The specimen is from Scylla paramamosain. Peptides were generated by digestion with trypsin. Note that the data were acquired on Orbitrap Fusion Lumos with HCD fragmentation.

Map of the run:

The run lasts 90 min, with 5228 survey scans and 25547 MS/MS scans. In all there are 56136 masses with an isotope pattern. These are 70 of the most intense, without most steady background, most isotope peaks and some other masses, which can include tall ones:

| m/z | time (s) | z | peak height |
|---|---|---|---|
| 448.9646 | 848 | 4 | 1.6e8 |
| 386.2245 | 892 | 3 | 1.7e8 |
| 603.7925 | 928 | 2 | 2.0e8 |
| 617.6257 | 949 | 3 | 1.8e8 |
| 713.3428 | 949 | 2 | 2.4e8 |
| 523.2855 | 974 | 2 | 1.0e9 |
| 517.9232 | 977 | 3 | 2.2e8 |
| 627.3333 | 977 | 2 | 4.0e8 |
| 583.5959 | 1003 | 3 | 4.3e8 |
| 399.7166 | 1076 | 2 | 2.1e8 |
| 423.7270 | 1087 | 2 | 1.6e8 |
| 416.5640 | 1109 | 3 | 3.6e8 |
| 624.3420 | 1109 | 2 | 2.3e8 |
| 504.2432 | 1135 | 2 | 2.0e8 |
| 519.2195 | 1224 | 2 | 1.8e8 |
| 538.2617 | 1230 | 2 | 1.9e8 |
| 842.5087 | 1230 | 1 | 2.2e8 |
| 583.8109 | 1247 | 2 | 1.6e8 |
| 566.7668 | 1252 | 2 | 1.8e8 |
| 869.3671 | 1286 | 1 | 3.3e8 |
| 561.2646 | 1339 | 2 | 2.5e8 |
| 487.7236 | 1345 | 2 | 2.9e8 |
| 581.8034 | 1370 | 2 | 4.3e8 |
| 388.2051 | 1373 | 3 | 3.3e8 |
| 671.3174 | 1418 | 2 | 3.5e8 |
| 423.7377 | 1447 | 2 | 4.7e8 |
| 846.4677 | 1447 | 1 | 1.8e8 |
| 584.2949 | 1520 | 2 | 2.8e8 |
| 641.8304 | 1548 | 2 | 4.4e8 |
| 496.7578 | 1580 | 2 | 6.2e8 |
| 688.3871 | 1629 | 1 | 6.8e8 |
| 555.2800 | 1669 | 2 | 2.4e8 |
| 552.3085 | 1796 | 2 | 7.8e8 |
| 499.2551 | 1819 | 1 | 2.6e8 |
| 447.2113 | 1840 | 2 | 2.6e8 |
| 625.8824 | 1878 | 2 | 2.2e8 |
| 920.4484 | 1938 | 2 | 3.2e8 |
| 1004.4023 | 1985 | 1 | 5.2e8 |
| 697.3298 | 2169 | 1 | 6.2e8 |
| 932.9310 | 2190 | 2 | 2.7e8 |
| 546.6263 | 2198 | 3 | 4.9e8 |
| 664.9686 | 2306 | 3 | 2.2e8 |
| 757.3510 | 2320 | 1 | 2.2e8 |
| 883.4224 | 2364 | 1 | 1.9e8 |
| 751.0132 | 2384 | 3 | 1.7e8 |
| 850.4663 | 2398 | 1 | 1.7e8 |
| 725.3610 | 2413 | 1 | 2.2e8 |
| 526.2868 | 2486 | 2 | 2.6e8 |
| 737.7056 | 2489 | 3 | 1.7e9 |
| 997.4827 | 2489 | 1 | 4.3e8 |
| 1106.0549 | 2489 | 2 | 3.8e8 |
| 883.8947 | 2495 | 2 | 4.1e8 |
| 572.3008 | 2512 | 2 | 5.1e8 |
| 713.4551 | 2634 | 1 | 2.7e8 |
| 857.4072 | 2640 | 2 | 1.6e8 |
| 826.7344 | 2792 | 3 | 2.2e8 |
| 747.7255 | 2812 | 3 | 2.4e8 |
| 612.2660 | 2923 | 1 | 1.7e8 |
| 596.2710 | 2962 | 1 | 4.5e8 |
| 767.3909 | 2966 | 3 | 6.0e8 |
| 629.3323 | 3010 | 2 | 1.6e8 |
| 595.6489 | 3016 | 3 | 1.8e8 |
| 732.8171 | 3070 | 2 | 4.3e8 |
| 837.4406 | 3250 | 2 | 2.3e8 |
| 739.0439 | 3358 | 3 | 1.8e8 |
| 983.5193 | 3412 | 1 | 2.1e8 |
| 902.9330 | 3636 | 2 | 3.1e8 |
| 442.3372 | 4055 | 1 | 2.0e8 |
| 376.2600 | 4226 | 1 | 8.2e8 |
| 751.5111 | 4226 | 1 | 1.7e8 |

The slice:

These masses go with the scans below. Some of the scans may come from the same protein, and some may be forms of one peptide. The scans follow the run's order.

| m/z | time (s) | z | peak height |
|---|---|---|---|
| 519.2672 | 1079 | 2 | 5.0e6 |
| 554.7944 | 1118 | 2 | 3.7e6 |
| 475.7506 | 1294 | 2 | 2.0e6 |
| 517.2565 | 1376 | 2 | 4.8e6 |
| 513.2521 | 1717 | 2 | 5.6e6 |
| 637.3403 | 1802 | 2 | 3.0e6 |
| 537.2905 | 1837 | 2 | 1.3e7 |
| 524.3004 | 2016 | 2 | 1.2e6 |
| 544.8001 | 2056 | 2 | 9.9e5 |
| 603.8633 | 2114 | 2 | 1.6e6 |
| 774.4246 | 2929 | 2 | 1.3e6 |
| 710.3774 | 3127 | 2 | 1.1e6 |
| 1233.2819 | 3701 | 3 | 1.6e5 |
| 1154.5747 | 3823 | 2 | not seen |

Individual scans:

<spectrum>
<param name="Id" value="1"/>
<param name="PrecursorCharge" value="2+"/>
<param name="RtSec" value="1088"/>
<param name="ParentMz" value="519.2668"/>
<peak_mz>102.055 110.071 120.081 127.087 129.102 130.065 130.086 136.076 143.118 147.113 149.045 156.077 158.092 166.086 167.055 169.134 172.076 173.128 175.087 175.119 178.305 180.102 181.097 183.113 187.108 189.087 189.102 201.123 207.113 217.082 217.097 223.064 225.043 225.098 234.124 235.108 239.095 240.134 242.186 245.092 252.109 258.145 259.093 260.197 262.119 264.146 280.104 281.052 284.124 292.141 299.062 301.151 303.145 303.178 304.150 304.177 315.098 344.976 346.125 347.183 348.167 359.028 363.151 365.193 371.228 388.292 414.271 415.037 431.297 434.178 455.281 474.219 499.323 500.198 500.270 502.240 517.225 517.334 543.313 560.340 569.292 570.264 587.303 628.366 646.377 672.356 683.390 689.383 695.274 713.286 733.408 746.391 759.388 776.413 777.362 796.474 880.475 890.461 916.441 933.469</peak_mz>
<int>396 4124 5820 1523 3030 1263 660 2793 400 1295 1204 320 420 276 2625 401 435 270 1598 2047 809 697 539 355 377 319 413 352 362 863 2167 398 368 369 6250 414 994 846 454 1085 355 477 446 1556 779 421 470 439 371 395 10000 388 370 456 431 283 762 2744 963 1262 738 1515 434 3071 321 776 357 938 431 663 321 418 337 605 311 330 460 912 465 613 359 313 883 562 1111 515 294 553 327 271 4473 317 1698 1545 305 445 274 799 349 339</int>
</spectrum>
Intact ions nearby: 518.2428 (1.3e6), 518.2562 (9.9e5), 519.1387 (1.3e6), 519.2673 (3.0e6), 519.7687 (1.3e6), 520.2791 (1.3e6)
Explained peaks: 147.113 y1 +K, 260.197 y2 +L, 431.297 y3 +K[+43.0058], 560.340 y4 +E, 689.383 y5 +E, 776.413 y6 +S, 262.119 b2 +NF, 129.102 y1-H2O, 130.086 y1-NH3, 242.186 y2-H2O, 414.271 y3-NH3, 543.313 y4-NH3, 672.356 y5-NH3, 759.388 y6-NH3, 245.092 b2-NH3, 234.124 a2, 346.125 int(SEE), 517.225 int(SEEK[+43.0058]), 102.055 imm E, 120.081 imm F
Match: NFSEEK[+43.0058]LK
How sure: favoured
Protein: Transgelin (O3P69_001276, A0AAW0USA0), if the peptide is right

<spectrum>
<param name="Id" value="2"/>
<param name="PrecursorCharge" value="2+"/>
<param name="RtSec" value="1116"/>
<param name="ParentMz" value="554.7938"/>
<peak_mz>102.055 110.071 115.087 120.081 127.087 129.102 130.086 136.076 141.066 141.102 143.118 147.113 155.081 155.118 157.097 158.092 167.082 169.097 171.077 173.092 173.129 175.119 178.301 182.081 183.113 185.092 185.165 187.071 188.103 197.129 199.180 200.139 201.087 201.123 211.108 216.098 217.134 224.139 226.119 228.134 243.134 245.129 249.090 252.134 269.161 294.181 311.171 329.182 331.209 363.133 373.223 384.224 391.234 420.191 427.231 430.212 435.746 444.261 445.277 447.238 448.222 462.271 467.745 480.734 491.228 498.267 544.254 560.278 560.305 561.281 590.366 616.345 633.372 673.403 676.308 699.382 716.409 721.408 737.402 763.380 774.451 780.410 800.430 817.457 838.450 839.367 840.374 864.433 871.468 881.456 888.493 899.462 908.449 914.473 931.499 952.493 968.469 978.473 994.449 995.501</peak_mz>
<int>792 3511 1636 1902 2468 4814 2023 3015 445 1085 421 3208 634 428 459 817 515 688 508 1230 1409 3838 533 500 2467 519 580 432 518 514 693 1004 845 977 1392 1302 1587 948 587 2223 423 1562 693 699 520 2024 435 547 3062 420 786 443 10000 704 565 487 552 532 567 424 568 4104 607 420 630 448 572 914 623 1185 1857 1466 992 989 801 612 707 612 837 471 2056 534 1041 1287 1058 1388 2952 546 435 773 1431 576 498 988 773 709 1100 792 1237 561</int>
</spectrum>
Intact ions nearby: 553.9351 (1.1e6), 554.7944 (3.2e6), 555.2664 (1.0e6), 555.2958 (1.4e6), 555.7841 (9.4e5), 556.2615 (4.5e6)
Explained peaks: 147.113 y1 +K, 294.181 y2 +F, 391.234 y3 +P, 462.271 y4 +A, 633.372 y5 +K[+43.0058], 780.410 y6 +M[+15.9949], 881.456 y7 +T, 995.501 y8 +N, 228.134 b2 +IN, 329.182 b3 +T, 129.102 y1-H2O, 130.086 y1-NH3, 373.223 y3-H2O, 444.261 y4-H2O, 616.345 y5-NH3, 716.409 y6-CH4SO, 763.380 y6-NH3, 817.457 y7-CH4SO, 864.433 y7-NH3, 931.499 y8-CH4SO, 978.473 y8-NH3, 211.108 b2-NH3, 311.171 b3-H2O, 200.139 a2, 363.133 int(NTM[+15.9949]), 420.191 int(TM[+15.9949]K[+43.0058]), 491.228 int(TM[+15.9949]K[+43.0058]A), 120.081 imm F
Match: INTM[+15.9949]K[+43.0058]APFK
How sure: probable
Protein: Transgelin (O3P69_001276, A0AAW0USA0)

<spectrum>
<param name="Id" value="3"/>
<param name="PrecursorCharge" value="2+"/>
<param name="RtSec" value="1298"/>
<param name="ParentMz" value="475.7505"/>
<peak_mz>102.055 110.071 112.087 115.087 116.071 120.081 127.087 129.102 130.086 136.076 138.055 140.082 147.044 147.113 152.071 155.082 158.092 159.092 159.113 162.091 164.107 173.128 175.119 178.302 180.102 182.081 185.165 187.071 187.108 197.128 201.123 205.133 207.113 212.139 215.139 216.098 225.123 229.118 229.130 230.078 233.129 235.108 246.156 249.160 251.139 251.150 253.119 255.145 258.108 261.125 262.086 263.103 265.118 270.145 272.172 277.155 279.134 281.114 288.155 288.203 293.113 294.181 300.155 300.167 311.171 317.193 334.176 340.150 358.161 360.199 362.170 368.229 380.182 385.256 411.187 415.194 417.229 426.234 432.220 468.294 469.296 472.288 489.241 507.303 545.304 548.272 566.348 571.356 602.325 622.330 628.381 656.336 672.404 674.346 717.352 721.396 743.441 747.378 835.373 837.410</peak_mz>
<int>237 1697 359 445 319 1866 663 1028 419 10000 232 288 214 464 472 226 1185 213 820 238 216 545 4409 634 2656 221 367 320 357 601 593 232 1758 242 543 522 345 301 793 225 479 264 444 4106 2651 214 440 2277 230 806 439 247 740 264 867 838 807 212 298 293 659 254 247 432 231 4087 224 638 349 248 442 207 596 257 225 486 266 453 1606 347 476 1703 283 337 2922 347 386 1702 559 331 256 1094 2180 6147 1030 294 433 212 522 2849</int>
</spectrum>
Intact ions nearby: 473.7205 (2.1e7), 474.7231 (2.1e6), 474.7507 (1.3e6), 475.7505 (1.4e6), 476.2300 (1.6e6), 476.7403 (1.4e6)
Explained peaks: 175.119 y1 +R, 246.156 y2 +A, 317.193 y3 +A, 432.220 y4 +D, 545.304 y5 +I, 674.346 y6 +E, 837.410 y7 +Y, 277.155 b2 +LY, 158.092 y1-NH3, 229.130 y2-NH3, 300.167 y3-NH3, 415.194 y4-NH3, 656.336 y6-H2O, 249.160 a2, 187.071 int(DA), 201.123 int(ID-CO), 229.118 int(ID), 258.108 int(DAA), 265.118 int(YE-CO), 293.113 int(YE), 300.155 int(IDA), 340.150 int(EID-H2O), 358.161 int(EID), 102.055 imm E, 112.087 imm R-NH3, 136.076 imm Y
Match: LYEIDAAR
How sure: secure
Protein: Large ribosomal subunit protein uL23 N-terminal domain-containing protein (O3P69_002228, A0AAW0V678)

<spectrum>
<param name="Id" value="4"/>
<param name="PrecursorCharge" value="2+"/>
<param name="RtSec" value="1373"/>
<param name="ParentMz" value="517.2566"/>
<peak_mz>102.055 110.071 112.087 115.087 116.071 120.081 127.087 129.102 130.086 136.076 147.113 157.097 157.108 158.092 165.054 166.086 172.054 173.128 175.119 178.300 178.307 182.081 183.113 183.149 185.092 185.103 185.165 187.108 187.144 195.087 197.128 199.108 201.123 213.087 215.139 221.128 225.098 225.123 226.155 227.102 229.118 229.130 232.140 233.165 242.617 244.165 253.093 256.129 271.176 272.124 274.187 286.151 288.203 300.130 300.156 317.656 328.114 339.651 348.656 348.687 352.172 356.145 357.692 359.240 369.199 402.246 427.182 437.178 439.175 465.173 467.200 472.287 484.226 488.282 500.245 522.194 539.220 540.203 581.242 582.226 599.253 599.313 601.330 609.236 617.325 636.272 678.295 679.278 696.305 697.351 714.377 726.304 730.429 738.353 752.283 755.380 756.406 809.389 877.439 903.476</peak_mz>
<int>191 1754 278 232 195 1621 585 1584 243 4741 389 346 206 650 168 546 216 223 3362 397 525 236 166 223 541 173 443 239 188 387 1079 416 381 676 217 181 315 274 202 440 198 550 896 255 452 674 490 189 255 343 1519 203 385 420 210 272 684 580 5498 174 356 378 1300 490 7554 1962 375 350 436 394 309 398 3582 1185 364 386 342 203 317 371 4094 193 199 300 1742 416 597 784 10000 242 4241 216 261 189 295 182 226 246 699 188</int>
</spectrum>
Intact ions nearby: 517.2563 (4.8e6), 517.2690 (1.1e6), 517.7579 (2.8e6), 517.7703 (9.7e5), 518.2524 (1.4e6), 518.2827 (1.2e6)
Explained peaks: 175.119 y1 +R, 232.140 y2 +G, 369.199 y3 +H, 484.226 y4 +D, 242.617 y4++, 599.253 y5 +D, 300.130 y5++, 696.305 y6 +P, 348.656 y6++, 809.389 y7 +I, 225.123 b2 +[-17.0265]-QI, 157.108 y1-H2O, 158.092 y1-NH3, 352.172 y3-NH3, 467.200 y4-NH3, 581.242 y5-H2O, 582.226 y5-NH3, 678.295 y6-H2O, 679.278 y6-NH3, 339.651 y6-H2O++, 197.128 a2, 185.092 int(PD-CO), 195.087 int(HG), 213.087 int(PD), 225.098 int(DH-CO), 253.093 int(DH), 328.114 int(PDD), 465.173 int(PDDH), 522.194 int(PDDHG), 110.071 imm H, 112.087 imm R-NH3
Match: [-17.0265]-QIIPDDHGR
How sure: secure
Protein: Transgelin (O3P69_001276, A0AAW0USA0)

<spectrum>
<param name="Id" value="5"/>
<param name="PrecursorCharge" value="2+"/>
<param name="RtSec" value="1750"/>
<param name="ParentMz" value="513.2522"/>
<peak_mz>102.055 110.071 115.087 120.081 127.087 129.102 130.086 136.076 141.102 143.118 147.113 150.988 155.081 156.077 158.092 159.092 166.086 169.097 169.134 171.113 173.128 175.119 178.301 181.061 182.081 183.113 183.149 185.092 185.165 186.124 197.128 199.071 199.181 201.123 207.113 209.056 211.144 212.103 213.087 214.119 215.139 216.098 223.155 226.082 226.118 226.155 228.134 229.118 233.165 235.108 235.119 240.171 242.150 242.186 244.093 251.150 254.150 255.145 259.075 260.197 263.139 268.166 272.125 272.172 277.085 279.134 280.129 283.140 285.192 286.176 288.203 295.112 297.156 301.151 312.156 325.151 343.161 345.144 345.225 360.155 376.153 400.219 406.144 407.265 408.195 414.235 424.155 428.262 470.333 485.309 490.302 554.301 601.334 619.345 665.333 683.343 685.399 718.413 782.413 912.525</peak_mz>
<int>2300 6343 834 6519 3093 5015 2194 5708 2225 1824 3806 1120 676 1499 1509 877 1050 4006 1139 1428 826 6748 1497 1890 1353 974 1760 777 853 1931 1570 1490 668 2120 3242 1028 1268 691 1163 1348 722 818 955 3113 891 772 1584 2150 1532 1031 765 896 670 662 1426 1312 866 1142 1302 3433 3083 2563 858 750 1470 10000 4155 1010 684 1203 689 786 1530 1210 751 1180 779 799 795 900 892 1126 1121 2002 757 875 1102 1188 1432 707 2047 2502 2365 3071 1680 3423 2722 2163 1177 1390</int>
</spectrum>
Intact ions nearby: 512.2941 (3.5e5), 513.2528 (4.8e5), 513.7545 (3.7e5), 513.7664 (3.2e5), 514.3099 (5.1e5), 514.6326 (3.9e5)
Explained peaks: 147.113 y1 +K, 260.197 y2 +L, 407.265 y3 +F, 554.301 y4 +M[+15.9949], 683.343 y5 +E, 782.413 y6 +V, 244.093 b2 +EN, 343.161 b3 +V, 129.102 y1-H2O, 130.086 y1-NH3, 242.186 y2-H2O, 490.302 y4-CH4SO, 619.345 y5-CH4SO, 665.333 y5-H2O, 718.413 y6-CH4SO, 226.082 b2-H2O, 325.151 b3-H2O, 102.055 a1, 216.098 a2, 376.153 int(VEM[+15.9949]), 406.144 int(EM[+15.9949]F-H2O), 408.195 int(M[+15.9949]FL), 424.155 int(EM[+15.9949]F), 120.081 imm F
Match: ENVEM[+15.9949]FLK
How sure: secure
Protein: Transgelin (O3P69_001276, A0AAW0USA0)

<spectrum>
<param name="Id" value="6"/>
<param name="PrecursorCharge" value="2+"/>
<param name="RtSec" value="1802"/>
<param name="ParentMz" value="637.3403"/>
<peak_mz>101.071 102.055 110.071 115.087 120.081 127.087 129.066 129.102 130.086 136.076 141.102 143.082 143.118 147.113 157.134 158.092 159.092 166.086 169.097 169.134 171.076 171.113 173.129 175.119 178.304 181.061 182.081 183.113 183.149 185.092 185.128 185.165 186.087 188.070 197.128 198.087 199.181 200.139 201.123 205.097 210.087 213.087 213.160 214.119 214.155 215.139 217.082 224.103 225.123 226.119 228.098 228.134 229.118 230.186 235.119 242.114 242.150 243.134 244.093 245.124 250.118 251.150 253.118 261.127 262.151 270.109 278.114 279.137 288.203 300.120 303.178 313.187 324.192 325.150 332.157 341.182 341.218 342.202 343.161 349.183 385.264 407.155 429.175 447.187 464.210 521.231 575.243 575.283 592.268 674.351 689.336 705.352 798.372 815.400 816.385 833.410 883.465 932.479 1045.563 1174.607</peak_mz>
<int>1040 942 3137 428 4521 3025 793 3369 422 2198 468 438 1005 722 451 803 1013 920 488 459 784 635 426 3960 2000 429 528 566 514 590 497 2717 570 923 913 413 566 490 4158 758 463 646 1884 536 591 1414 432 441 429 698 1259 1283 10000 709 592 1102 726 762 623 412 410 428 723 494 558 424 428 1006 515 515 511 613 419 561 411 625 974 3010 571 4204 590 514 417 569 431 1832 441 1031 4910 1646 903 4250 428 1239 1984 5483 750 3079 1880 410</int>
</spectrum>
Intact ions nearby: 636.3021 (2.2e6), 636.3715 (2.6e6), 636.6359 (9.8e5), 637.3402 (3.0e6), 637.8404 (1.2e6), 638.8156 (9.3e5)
Explained peaks: 175.119 y1 +R, 262.151 y2 +S, 349.183 y3 +S, 464.210 y4 +D, 521.231 y5 +G, 592.268 y6 +A, 705.352 y7 +I, 833.410 y8 +Q, 932.479 y9 +V, 1045.563 y10 +L, 1174.607 y11 +E, 229.118 b2 +VE, 342.202 b3 +L, 158.092 y1-NH3, 245.124 y2-NH3, 332.157 y3-NH3, 447.187 y4-NH3, 575.243 y6-NH3, 815.400 y8-H2O, 816.385 y8-NH3, 324.192 b3-H2O, 201.123 a2, 129.066 int(AG), 157.134 int(IA-CO), 185.128 int(IA), 185.165 int(LV-CO), 200.139 int(VQ-CO), 213.160 int(LV), 214.155 int(QI-CO), 215.139 int(EL-CO), 225.123 int(EL-H2O), 228.134 int(VQ), 242.150 int(QI), 243.134 int(EL), 244.093 int(AGD), 313.187 int(QIA), 341.218 int(LVQ), 101.071 imm Q, 102.055 imm E
Match: VELVQIAGDSSR
How sure: secure
Protein: cGMP-dependent protein kinase (O3P69_015454, A0AAW0T5G1)

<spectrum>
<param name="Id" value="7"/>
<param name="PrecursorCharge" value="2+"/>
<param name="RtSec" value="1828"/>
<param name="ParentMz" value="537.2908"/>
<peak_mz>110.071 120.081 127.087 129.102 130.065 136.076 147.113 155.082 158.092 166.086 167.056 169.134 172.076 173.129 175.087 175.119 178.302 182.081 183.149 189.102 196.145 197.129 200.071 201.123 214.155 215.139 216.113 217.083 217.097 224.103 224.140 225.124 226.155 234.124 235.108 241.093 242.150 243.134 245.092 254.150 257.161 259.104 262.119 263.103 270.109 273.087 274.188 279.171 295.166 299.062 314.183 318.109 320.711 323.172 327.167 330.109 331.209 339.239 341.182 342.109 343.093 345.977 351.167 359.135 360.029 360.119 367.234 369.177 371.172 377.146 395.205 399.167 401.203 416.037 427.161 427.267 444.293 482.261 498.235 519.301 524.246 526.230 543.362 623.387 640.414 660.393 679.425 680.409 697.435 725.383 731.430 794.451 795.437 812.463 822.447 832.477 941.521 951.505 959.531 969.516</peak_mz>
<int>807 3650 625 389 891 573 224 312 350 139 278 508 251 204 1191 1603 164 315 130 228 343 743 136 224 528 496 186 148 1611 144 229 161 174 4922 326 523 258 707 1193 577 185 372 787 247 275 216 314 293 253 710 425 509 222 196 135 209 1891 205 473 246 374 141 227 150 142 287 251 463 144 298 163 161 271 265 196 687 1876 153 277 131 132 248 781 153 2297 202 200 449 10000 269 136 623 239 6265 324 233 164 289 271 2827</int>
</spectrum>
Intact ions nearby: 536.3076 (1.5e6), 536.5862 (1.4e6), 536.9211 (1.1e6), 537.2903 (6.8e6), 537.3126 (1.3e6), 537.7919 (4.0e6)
Explained peaks: 175.119 y1 +R, 274.188 y2 +V, 331.209 y3 +G, 444.293 y4 +I, 543.362 y5 +V, 640.414 y6 +P, 320.711 y6++, 697.435 y7 +G, 812.463 y8 +D, 959.531 y9 +F, 262.119 b2 +NF, 377.146 b3 +D, 158.092 y1-NH3, 257.161 y2-NH3, 314.183 y3-NH3, 427.267 y4-NH3, 623.387 y6-NH3, 680.409 y7-NH3, 794.451 y8-H2O, 795.437 y8-NH3, 941.521 y9-H2O, 245.092 b2-NH3, 359.135 b3-H2O, 360.119 b3-NH3, 234.124 a2, 127.087 int(GP-CO), 155.082 int(GP), 169.134 int(PV-CO), 197.129 int(PV), 235.108 int(FD-CO), 254.150 int(GPV), 263.103 int(FD), 270.109 int(DGP), 367.234 int(GPVI), 369.177 int(DGPV), 120.081 imm F
Match: NFDGPVIGVR
How sure: secure
Protein: Transgelin (O3P69_001276, A0AAW0USA0)

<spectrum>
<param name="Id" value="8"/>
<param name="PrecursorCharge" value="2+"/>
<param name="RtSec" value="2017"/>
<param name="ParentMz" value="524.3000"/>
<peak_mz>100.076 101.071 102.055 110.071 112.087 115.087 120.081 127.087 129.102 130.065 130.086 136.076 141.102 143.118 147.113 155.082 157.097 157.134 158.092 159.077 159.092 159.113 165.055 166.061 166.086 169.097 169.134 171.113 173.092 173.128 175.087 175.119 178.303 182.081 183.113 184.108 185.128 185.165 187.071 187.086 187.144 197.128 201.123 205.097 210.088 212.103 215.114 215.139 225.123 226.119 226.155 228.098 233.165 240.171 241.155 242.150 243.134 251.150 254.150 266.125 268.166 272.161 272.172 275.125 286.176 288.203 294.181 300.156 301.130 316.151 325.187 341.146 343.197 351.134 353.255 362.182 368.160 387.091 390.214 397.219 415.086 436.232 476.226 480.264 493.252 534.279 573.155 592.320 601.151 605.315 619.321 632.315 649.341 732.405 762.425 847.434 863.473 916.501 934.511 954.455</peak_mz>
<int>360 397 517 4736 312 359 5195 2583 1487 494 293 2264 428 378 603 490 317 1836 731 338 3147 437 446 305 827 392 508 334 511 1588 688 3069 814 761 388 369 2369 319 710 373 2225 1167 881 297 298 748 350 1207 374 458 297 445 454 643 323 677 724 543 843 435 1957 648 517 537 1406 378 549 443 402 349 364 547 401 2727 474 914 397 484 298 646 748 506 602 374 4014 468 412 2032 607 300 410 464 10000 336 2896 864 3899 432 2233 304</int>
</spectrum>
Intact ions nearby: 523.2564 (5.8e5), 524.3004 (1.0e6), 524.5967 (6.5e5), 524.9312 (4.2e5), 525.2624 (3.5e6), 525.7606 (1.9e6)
Explained peaks: 175.119 y1 +R, 436.232 y4 +GFG, 493.252 y5 +G, 592.320 y6 +V, 649.341 y7 +G, 762.425 y8 +L, 863.473 y9 +T, 934.511 y10 +A, 185.128 b2 +IA, 286.176 b3 +T, 158.092 y1-NH3, 215.114 y2-NH3, 362.182 y3-NH3, 476.226 y5-NH3, 632.315 y7-NH3, 916.501 y10-H2O, 268.166 b3-H2O, 157.134 a2, 129.102 int(GV-CO), 143.118 int(LG-CO), 155.082 int(AT-H2O), 157.097 int(GV), 171.113 int(LG), 173.092 int(AT), 187.144 int(TL-CO), 197.128 int(TL-H2O), 205.097 int(GF), 215.139 int(TL), 254.150 int(TLG-H2O), 272.161 int(TLG), 343.197 int(ATLG), 112.087 imm R-NH3, 120.081 imm F
Match: IATLGVGGFGR
How sure: secure
Protein: cGMP-dependent protein kinase (O3P69_015454, A0AAW0T5G1)

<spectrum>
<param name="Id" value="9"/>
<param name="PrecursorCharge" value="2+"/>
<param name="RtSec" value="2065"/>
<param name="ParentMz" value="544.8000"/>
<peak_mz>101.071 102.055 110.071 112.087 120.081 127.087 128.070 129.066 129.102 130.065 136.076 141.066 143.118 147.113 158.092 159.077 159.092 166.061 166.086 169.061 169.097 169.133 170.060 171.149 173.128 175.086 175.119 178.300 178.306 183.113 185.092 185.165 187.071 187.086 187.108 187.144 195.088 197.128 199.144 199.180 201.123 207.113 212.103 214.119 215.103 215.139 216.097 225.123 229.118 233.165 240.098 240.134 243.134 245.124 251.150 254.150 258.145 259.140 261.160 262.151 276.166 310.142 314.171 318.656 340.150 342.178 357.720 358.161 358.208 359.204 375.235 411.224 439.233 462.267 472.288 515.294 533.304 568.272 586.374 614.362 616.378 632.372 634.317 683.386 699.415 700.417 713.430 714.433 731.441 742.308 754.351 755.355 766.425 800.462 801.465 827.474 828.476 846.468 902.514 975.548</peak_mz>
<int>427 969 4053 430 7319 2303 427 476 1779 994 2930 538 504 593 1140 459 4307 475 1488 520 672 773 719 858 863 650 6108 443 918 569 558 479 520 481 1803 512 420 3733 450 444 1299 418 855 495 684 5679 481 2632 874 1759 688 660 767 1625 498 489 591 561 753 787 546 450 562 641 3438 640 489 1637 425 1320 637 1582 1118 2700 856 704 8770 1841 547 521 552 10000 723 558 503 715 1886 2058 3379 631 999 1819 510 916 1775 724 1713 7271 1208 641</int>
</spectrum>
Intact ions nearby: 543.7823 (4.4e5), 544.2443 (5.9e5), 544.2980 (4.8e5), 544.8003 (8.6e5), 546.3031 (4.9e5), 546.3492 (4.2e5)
Explained peaks: 175.119 y1 +R, 262.151 y2 +S, 375.235 y3 +I, 462.267 y4 +S, 533.304 y5 +A, 632.372 y6 +V, 731.441 y7 +V, 846.468 y8 +D, 243.134 b2 +EL, 358.161 b3 +D, 158.092 y1-NH3, 245.124 y2-NH3, 358.208 y3-NH3, 515.294 y5-H2O, 614.362 y6-H2O, 713.430 y7-H2O, 225.123 b2-H2O, 340.150 b3-H2O, 102.055 a1, 215.139 a2, 141.066 int(AS-H2O), 159.077 int(AS), 171.149 int(VV-CO), 173.128 int(SI-CO), 183.113 int(SI-H2O), 187.108 int(DV-CO), 199.144 int(VV), 201.123 int(SI), 215.103 int(DV), 229.118 int(LD), 240.134 int(VAS-H2O), 258.145 int(VAS), 314.171 int(DVV), 112.087 imm R-NH3
Match: ELDVVASISR
How sure: secure
Protein: asparaginase (O3P69_004645, A0AAW0UAH9)
Probably mixed in: WTTNLLPSR, 2+, precursor 544.30. Ions: 359.204 y3, 472.288 y4, 699.415 y6, 800.462 y7

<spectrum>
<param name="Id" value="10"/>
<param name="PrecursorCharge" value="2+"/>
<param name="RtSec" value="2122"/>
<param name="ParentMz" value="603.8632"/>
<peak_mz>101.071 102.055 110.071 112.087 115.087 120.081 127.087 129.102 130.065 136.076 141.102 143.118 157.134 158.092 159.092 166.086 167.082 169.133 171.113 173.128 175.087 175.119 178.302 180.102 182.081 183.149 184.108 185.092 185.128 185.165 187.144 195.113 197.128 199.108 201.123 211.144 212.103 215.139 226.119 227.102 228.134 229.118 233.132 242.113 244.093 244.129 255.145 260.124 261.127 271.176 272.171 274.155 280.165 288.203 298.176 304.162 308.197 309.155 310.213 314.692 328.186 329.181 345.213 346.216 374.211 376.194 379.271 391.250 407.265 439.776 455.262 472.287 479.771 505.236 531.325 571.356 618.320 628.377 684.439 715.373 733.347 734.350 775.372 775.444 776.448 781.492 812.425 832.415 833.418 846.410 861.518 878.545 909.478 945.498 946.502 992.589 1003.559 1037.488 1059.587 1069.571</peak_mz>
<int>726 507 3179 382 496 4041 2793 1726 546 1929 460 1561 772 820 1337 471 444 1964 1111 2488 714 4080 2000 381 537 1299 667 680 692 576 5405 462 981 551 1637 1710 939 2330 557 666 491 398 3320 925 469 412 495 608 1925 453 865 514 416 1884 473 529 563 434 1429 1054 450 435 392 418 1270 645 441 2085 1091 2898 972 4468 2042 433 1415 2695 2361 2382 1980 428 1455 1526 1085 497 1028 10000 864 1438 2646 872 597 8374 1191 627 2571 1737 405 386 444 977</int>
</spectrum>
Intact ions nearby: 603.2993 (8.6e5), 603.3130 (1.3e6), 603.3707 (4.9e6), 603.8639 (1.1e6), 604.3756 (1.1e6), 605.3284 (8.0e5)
Explained peaks: 175.119 y1 +R, 472.287 y4 +PTV, 571.356 y5 +V, 684.439 y6 +I, 781.492 y7 +P, 391.250 y7++, 878.545 y8 +P, 439.776 y8++, 992.589 y9 +N, 215.139 b2 +TL, 329.181 b3 +N, 158.092 y1-NH3, 455.262 y4-NH3, 861.518 y8-NH3, 197.128 b2-H2O, 187.144 a2, 280.165 int(VPT-H2O), 298.176 int(VPT), 308.197 int(PPI), 309.155 int(NPP), 310.213 int(PIV), 407.265 int(PPIV), 112.087 imm R-NH3
Match: TLNPPIVPTVR
How sure: secure
Protein: cGMP-dependent protein kinase (O3P69_015454, A0AAW0T5G1)

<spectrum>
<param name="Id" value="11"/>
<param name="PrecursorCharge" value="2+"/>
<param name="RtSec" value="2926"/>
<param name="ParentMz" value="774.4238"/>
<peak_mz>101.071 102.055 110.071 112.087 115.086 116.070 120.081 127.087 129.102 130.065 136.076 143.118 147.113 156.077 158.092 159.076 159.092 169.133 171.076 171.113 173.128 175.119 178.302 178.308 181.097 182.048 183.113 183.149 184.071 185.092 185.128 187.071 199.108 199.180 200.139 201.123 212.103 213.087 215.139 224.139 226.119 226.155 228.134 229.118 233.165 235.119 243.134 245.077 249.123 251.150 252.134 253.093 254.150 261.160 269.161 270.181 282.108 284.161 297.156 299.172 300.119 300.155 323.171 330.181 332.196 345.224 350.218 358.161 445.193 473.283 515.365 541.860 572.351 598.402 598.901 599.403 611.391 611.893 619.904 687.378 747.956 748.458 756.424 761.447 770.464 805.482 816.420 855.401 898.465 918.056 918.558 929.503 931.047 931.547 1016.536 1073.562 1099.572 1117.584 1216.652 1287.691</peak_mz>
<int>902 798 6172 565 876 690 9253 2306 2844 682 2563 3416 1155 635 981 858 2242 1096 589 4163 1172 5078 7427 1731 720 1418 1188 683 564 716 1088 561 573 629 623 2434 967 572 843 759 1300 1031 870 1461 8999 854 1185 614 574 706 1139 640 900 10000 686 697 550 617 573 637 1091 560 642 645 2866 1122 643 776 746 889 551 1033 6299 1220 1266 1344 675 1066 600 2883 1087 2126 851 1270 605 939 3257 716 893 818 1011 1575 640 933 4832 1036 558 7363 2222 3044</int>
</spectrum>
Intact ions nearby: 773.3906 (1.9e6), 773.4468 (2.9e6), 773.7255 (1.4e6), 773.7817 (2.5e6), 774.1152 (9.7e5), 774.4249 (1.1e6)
Explained peaks: 175.119 y1 +R, 345.224 y3 +AV, 473.283 y4 +Q, 572.351 y5 +V, 687.378 y6 +D, 816.420 y7 +E, 929.503 y8 +L, 1016.536 y9 +S, 1117.584 y10 +T, 1216.652 y11 +V, 1287.691 y12 +A, 261.160 b2 +FL, 332.196 b3 +A, 158.092 y1-NH3, 1099.572 y10-H2O, 233.165 a2, 143.118 int(AV-CO), 171.113 int(AV), 173.128 int(VT-CO), 183.113 int(VT-H2O), 185.128 int(LA), 200.139 int(VQ-CO), 201.123 int(VT), 215.139 int(LE-CO), 228.134 int(VQ), 243.134 int(LE), 245.077 int(ED), 299.172 int(VQA), 358.161 int(LED), 445.193 int(SLED), 101.071 imm Q, 102.055 imm E, 112.087 imm R-NH3, 120.081 imm F
Match: FLAVTSLEDVQAVR
How sure: secure
Protein: WD repeat-containing protein 47 (O3P69_019745, A0AAW0SXZ6)

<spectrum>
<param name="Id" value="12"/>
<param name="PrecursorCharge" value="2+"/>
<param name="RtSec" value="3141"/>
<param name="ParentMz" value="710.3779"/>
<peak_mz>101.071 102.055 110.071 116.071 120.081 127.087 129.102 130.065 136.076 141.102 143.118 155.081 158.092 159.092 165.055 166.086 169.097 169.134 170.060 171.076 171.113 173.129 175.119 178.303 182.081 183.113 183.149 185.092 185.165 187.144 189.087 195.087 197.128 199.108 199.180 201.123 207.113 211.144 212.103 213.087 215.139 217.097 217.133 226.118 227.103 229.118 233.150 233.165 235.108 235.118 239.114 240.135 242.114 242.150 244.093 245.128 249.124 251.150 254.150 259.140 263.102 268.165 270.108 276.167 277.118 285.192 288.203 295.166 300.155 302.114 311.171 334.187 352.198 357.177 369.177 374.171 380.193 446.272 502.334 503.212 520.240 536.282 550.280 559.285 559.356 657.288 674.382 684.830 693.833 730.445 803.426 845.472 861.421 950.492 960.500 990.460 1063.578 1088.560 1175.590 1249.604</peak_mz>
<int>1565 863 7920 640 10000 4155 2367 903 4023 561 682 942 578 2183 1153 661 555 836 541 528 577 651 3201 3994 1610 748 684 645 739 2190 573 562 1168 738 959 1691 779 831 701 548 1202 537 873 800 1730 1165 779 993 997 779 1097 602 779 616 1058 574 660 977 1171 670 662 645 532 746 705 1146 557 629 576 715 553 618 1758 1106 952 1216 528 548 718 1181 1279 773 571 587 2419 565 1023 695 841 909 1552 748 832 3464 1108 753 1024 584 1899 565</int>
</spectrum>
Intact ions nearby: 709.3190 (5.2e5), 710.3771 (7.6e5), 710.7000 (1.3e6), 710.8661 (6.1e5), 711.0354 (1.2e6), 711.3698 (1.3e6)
Explained peaks: 175.119 y1 +R, 276.167 y2 +T, 446.272 y4 +AV, 559.356 y5 +L, 674.382 y6 +D, 803.426 y7 +E, 950.492 y8 +F, 1063.578 y9 +L, 229.118 b2 +LD, 357.177 b3 +Q, 158.092 y1-NH3, 259.140 y2-NH3, 201.123 a2, 300.155 int(DLA), 101.071 imm Q, 102.055 imm E, 120.081 imm F
Match: LDQLFEDLAVTR
How sure: secure
Protein: WD repeat-containing protein 47 (O3P69_019745, A0AAW0SXZ6)

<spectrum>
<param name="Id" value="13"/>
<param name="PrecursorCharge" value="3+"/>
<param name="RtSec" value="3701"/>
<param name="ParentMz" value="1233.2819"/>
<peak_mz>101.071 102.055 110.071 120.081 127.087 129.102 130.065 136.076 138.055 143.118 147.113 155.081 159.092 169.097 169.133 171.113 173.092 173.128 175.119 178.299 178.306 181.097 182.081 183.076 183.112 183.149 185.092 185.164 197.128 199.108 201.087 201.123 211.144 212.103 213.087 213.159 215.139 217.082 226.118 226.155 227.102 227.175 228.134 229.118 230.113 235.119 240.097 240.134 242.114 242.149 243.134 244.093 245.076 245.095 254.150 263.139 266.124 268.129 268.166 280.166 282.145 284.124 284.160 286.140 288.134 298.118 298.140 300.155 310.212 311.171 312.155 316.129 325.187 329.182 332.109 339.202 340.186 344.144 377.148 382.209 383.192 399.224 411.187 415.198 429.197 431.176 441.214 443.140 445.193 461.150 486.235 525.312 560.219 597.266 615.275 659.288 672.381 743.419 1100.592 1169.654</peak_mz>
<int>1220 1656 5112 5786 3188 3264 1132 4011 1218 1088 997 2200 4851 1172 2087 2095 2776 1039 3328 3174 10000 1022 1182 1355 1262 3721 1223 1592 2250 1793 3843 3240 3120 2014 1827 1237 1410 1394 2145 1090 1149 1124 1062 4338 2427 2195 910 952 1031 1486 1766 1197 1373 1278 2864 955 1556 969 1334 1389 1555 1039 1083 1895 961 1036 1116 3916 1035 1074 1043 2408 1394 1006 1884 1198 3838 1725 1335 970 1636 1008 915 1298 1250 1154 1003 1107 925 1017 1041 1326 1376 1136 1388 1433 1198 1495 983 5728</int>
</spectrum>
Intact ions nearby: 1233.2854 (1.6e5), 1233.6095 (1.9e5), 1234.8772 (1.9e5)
Explained peaks: 147.113 y1 +K, 525.312 y5, 672.381 y6 +F, 743.419 y7 +A, 201.087 b2 +EA, 300.155 b3 +V, 429.197 b4 +E, 615.275 b5 +W, 129.102 y1-H2O, 183.076 b2-H2O, 282.145 b3-H2O, 411.187 b4-H2O, 597.266 b5-H2O, 102.055 a1, 173.092 a2, 266.124 int(GHA), 268.129 int(PTS-H2O), 286.140 int(PTS), 311.171 int(VTQ-H2O), 329.182 int(VTQ), 340.186 int(PLE), 377.148 int(TQM[+15.9949]), 399.224 int(VEAV), 415.198 int(VEW), 486.235 int(AVEW), 101.071 imm Q, 110.071 imm H, 120.081 imm F, 159.092 imm W
Match: EAVEWVEAVTQM[+15.9949]PLEWPTSEGLVDQLAFGHALK isolated at M+1
How sure: favoured
Protein: Transgelin (O3P69_001276, A0AAW0USA0), if the peptide is right

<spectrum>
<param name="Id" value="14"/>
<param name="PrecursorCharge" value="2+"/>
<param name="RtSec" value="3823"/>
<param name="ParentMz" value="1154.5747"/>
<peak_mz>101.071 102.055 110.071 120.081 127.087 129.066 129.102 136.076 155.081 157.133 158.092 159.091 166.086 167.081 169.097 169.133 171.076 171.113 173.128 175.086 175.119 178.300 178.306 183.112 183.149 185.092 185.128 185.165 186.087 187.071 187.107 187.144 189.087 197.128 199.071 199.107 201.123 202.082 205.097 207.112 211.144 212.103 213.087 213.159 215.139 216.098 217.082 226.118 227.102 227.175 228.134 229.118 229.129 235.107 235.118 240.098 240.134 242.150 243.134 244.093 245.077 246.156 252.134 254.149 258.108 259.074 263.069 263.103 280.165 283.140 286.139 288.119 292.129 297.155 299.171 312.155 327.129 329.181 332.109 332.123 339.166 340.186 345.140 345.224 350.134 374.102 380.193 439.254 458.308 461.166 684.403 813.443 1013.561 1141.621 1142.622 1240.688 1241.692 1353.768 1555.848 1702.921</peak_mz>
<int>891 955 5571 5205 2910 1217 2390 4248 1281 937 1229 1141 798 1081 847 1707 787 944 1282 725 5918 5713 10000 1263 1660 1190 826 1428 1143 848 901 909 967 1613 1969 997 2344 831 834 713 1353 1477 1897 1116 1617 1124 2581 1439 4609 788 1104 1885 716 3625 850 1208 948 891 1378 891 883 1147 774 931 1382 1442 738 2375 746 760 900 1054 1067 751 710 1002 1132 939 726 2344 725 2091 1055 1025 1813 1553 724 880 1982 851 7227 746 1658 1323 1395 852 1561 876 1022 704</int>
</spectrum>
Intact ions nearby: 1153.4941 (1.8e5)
Explained peaks: 175.119 y1 +R, 246.156 y2 +A, 345.224 y3 +V, 458.308 y4 +I, 684.403 y6 +PE, 813.443 y7 +E, 1013.561 y9 +SL, 1141.621 y10 +Q, 1240.688 y11 +V, 1353.768 y12 +L, 263.103 b2 +DF, 350.134 b3 +S, 158.092 y1-NH3, 229.129 y2-NH3, 332.123 b3-H2O, 461.166 b4-H2O, 235.107 a2, 327.129 int(SEQ-H2O), 329.181 int(QSL), 340.186 int(LEP), 345.140 int(SEQ), 439.254 int(PEIV), 101.071 imm Q, 102.055 imm E, 120.081 imm F, 1142.622 y10 iso1
Match: DFSEQFNSLVQSLEPEIVAR
How sure: secure
Protein: Importin N-terminal domain-containing protein (O3P69_004217, A0AAW0UJF2)

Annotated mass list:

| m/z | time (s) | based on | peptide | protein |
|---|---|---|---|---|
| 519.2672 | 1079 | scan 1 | NFSEEK[+43.0058]LK (uncertain) | Transgelin (A0AAW0USA0), if the peptide is right |
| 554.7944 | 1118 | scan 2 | INTM[+15.9949]K[+43.0058]APFK | Transgelin (A0AAW0USA0) |
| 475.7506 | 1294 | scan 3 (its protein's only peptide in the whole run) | LYEIDAAR | Large ribosomal subunit protein uL23 N-terminal domain-containing protein (A0AAW0V678) (rests on one peptide) |
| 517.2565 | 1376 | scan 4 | [-17.0265]-QIIPDDHGR | Transgelin (A0AAW0USA0) |
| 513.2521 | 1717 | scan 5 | ENVEM[+15.9949]FLK | Transgelin (A0AAW0USA0) |
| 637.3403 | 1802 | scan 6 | VELVQIAGDSSR | cGMP-dependent protein kinase (A0AAW0T5G1) |
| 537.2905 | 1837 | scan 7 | NFDGPVIGVR | Transgelin (A0AAW0USA0) |
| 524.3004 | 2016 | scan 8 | IATLGVGGFGR | cGMP-dependent protein kinase (A0AAW0T5G1) |
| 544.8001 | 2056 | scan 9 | ELDVVASISR | asparaginase (A0AAW0UAH9) |
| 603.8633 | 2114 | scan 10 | TLNPPIVPTVR | cGMP-dependent protein kinase (A0AAW0T5G1) |
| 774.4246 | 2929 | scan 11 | FLAVTSLEDVQAVR | WD repeat-containing protein 47 (A0AAW0SXZ6) |
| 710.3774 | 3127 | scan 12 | LDQLFEDLAVTR | WD repeat-containing protein 47 (A0AAW0SXZ6) |
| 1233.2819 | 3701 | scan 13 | EAVEWVEAVTQM[+15.9949]PLEWPTSEGLVDQLAFGHALK isolated at M+1 (uncertain) | Transgelin (A0AAW0USA0), if the peptide is right |
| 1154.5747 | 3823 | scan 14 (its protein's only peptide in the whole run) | DFSEQFNSLVQSLEPEIVAR | Importin N-terminal domain-containing protein (A0AAW0UJF2) (rests on one peptide) |

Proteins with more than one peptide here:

- Scans 2, 4, 5 and 7: 4 peptides of Transgelin (O3P69_001276, A0AAW0USA0). These scans cover residues 210-218, 221-228, 270-279 and 365-373 of its 373 residues. Scans 1 and 13 may belong here too.
- Scans 6, 8 and 10: 3 peptides of cGMP-dependent protein kinase (O3P69_015454, A0AAW0T5G1). These scans cover residues 369-391 and 637-647 of its 677 residues.
- Scans 11 and 12: 2 peptides of WD repeat-containing protein 47 (O3P69_019745, A0AAW0SXZ6). These scans cover residues 317-328 and 598-611 of its 910 residues.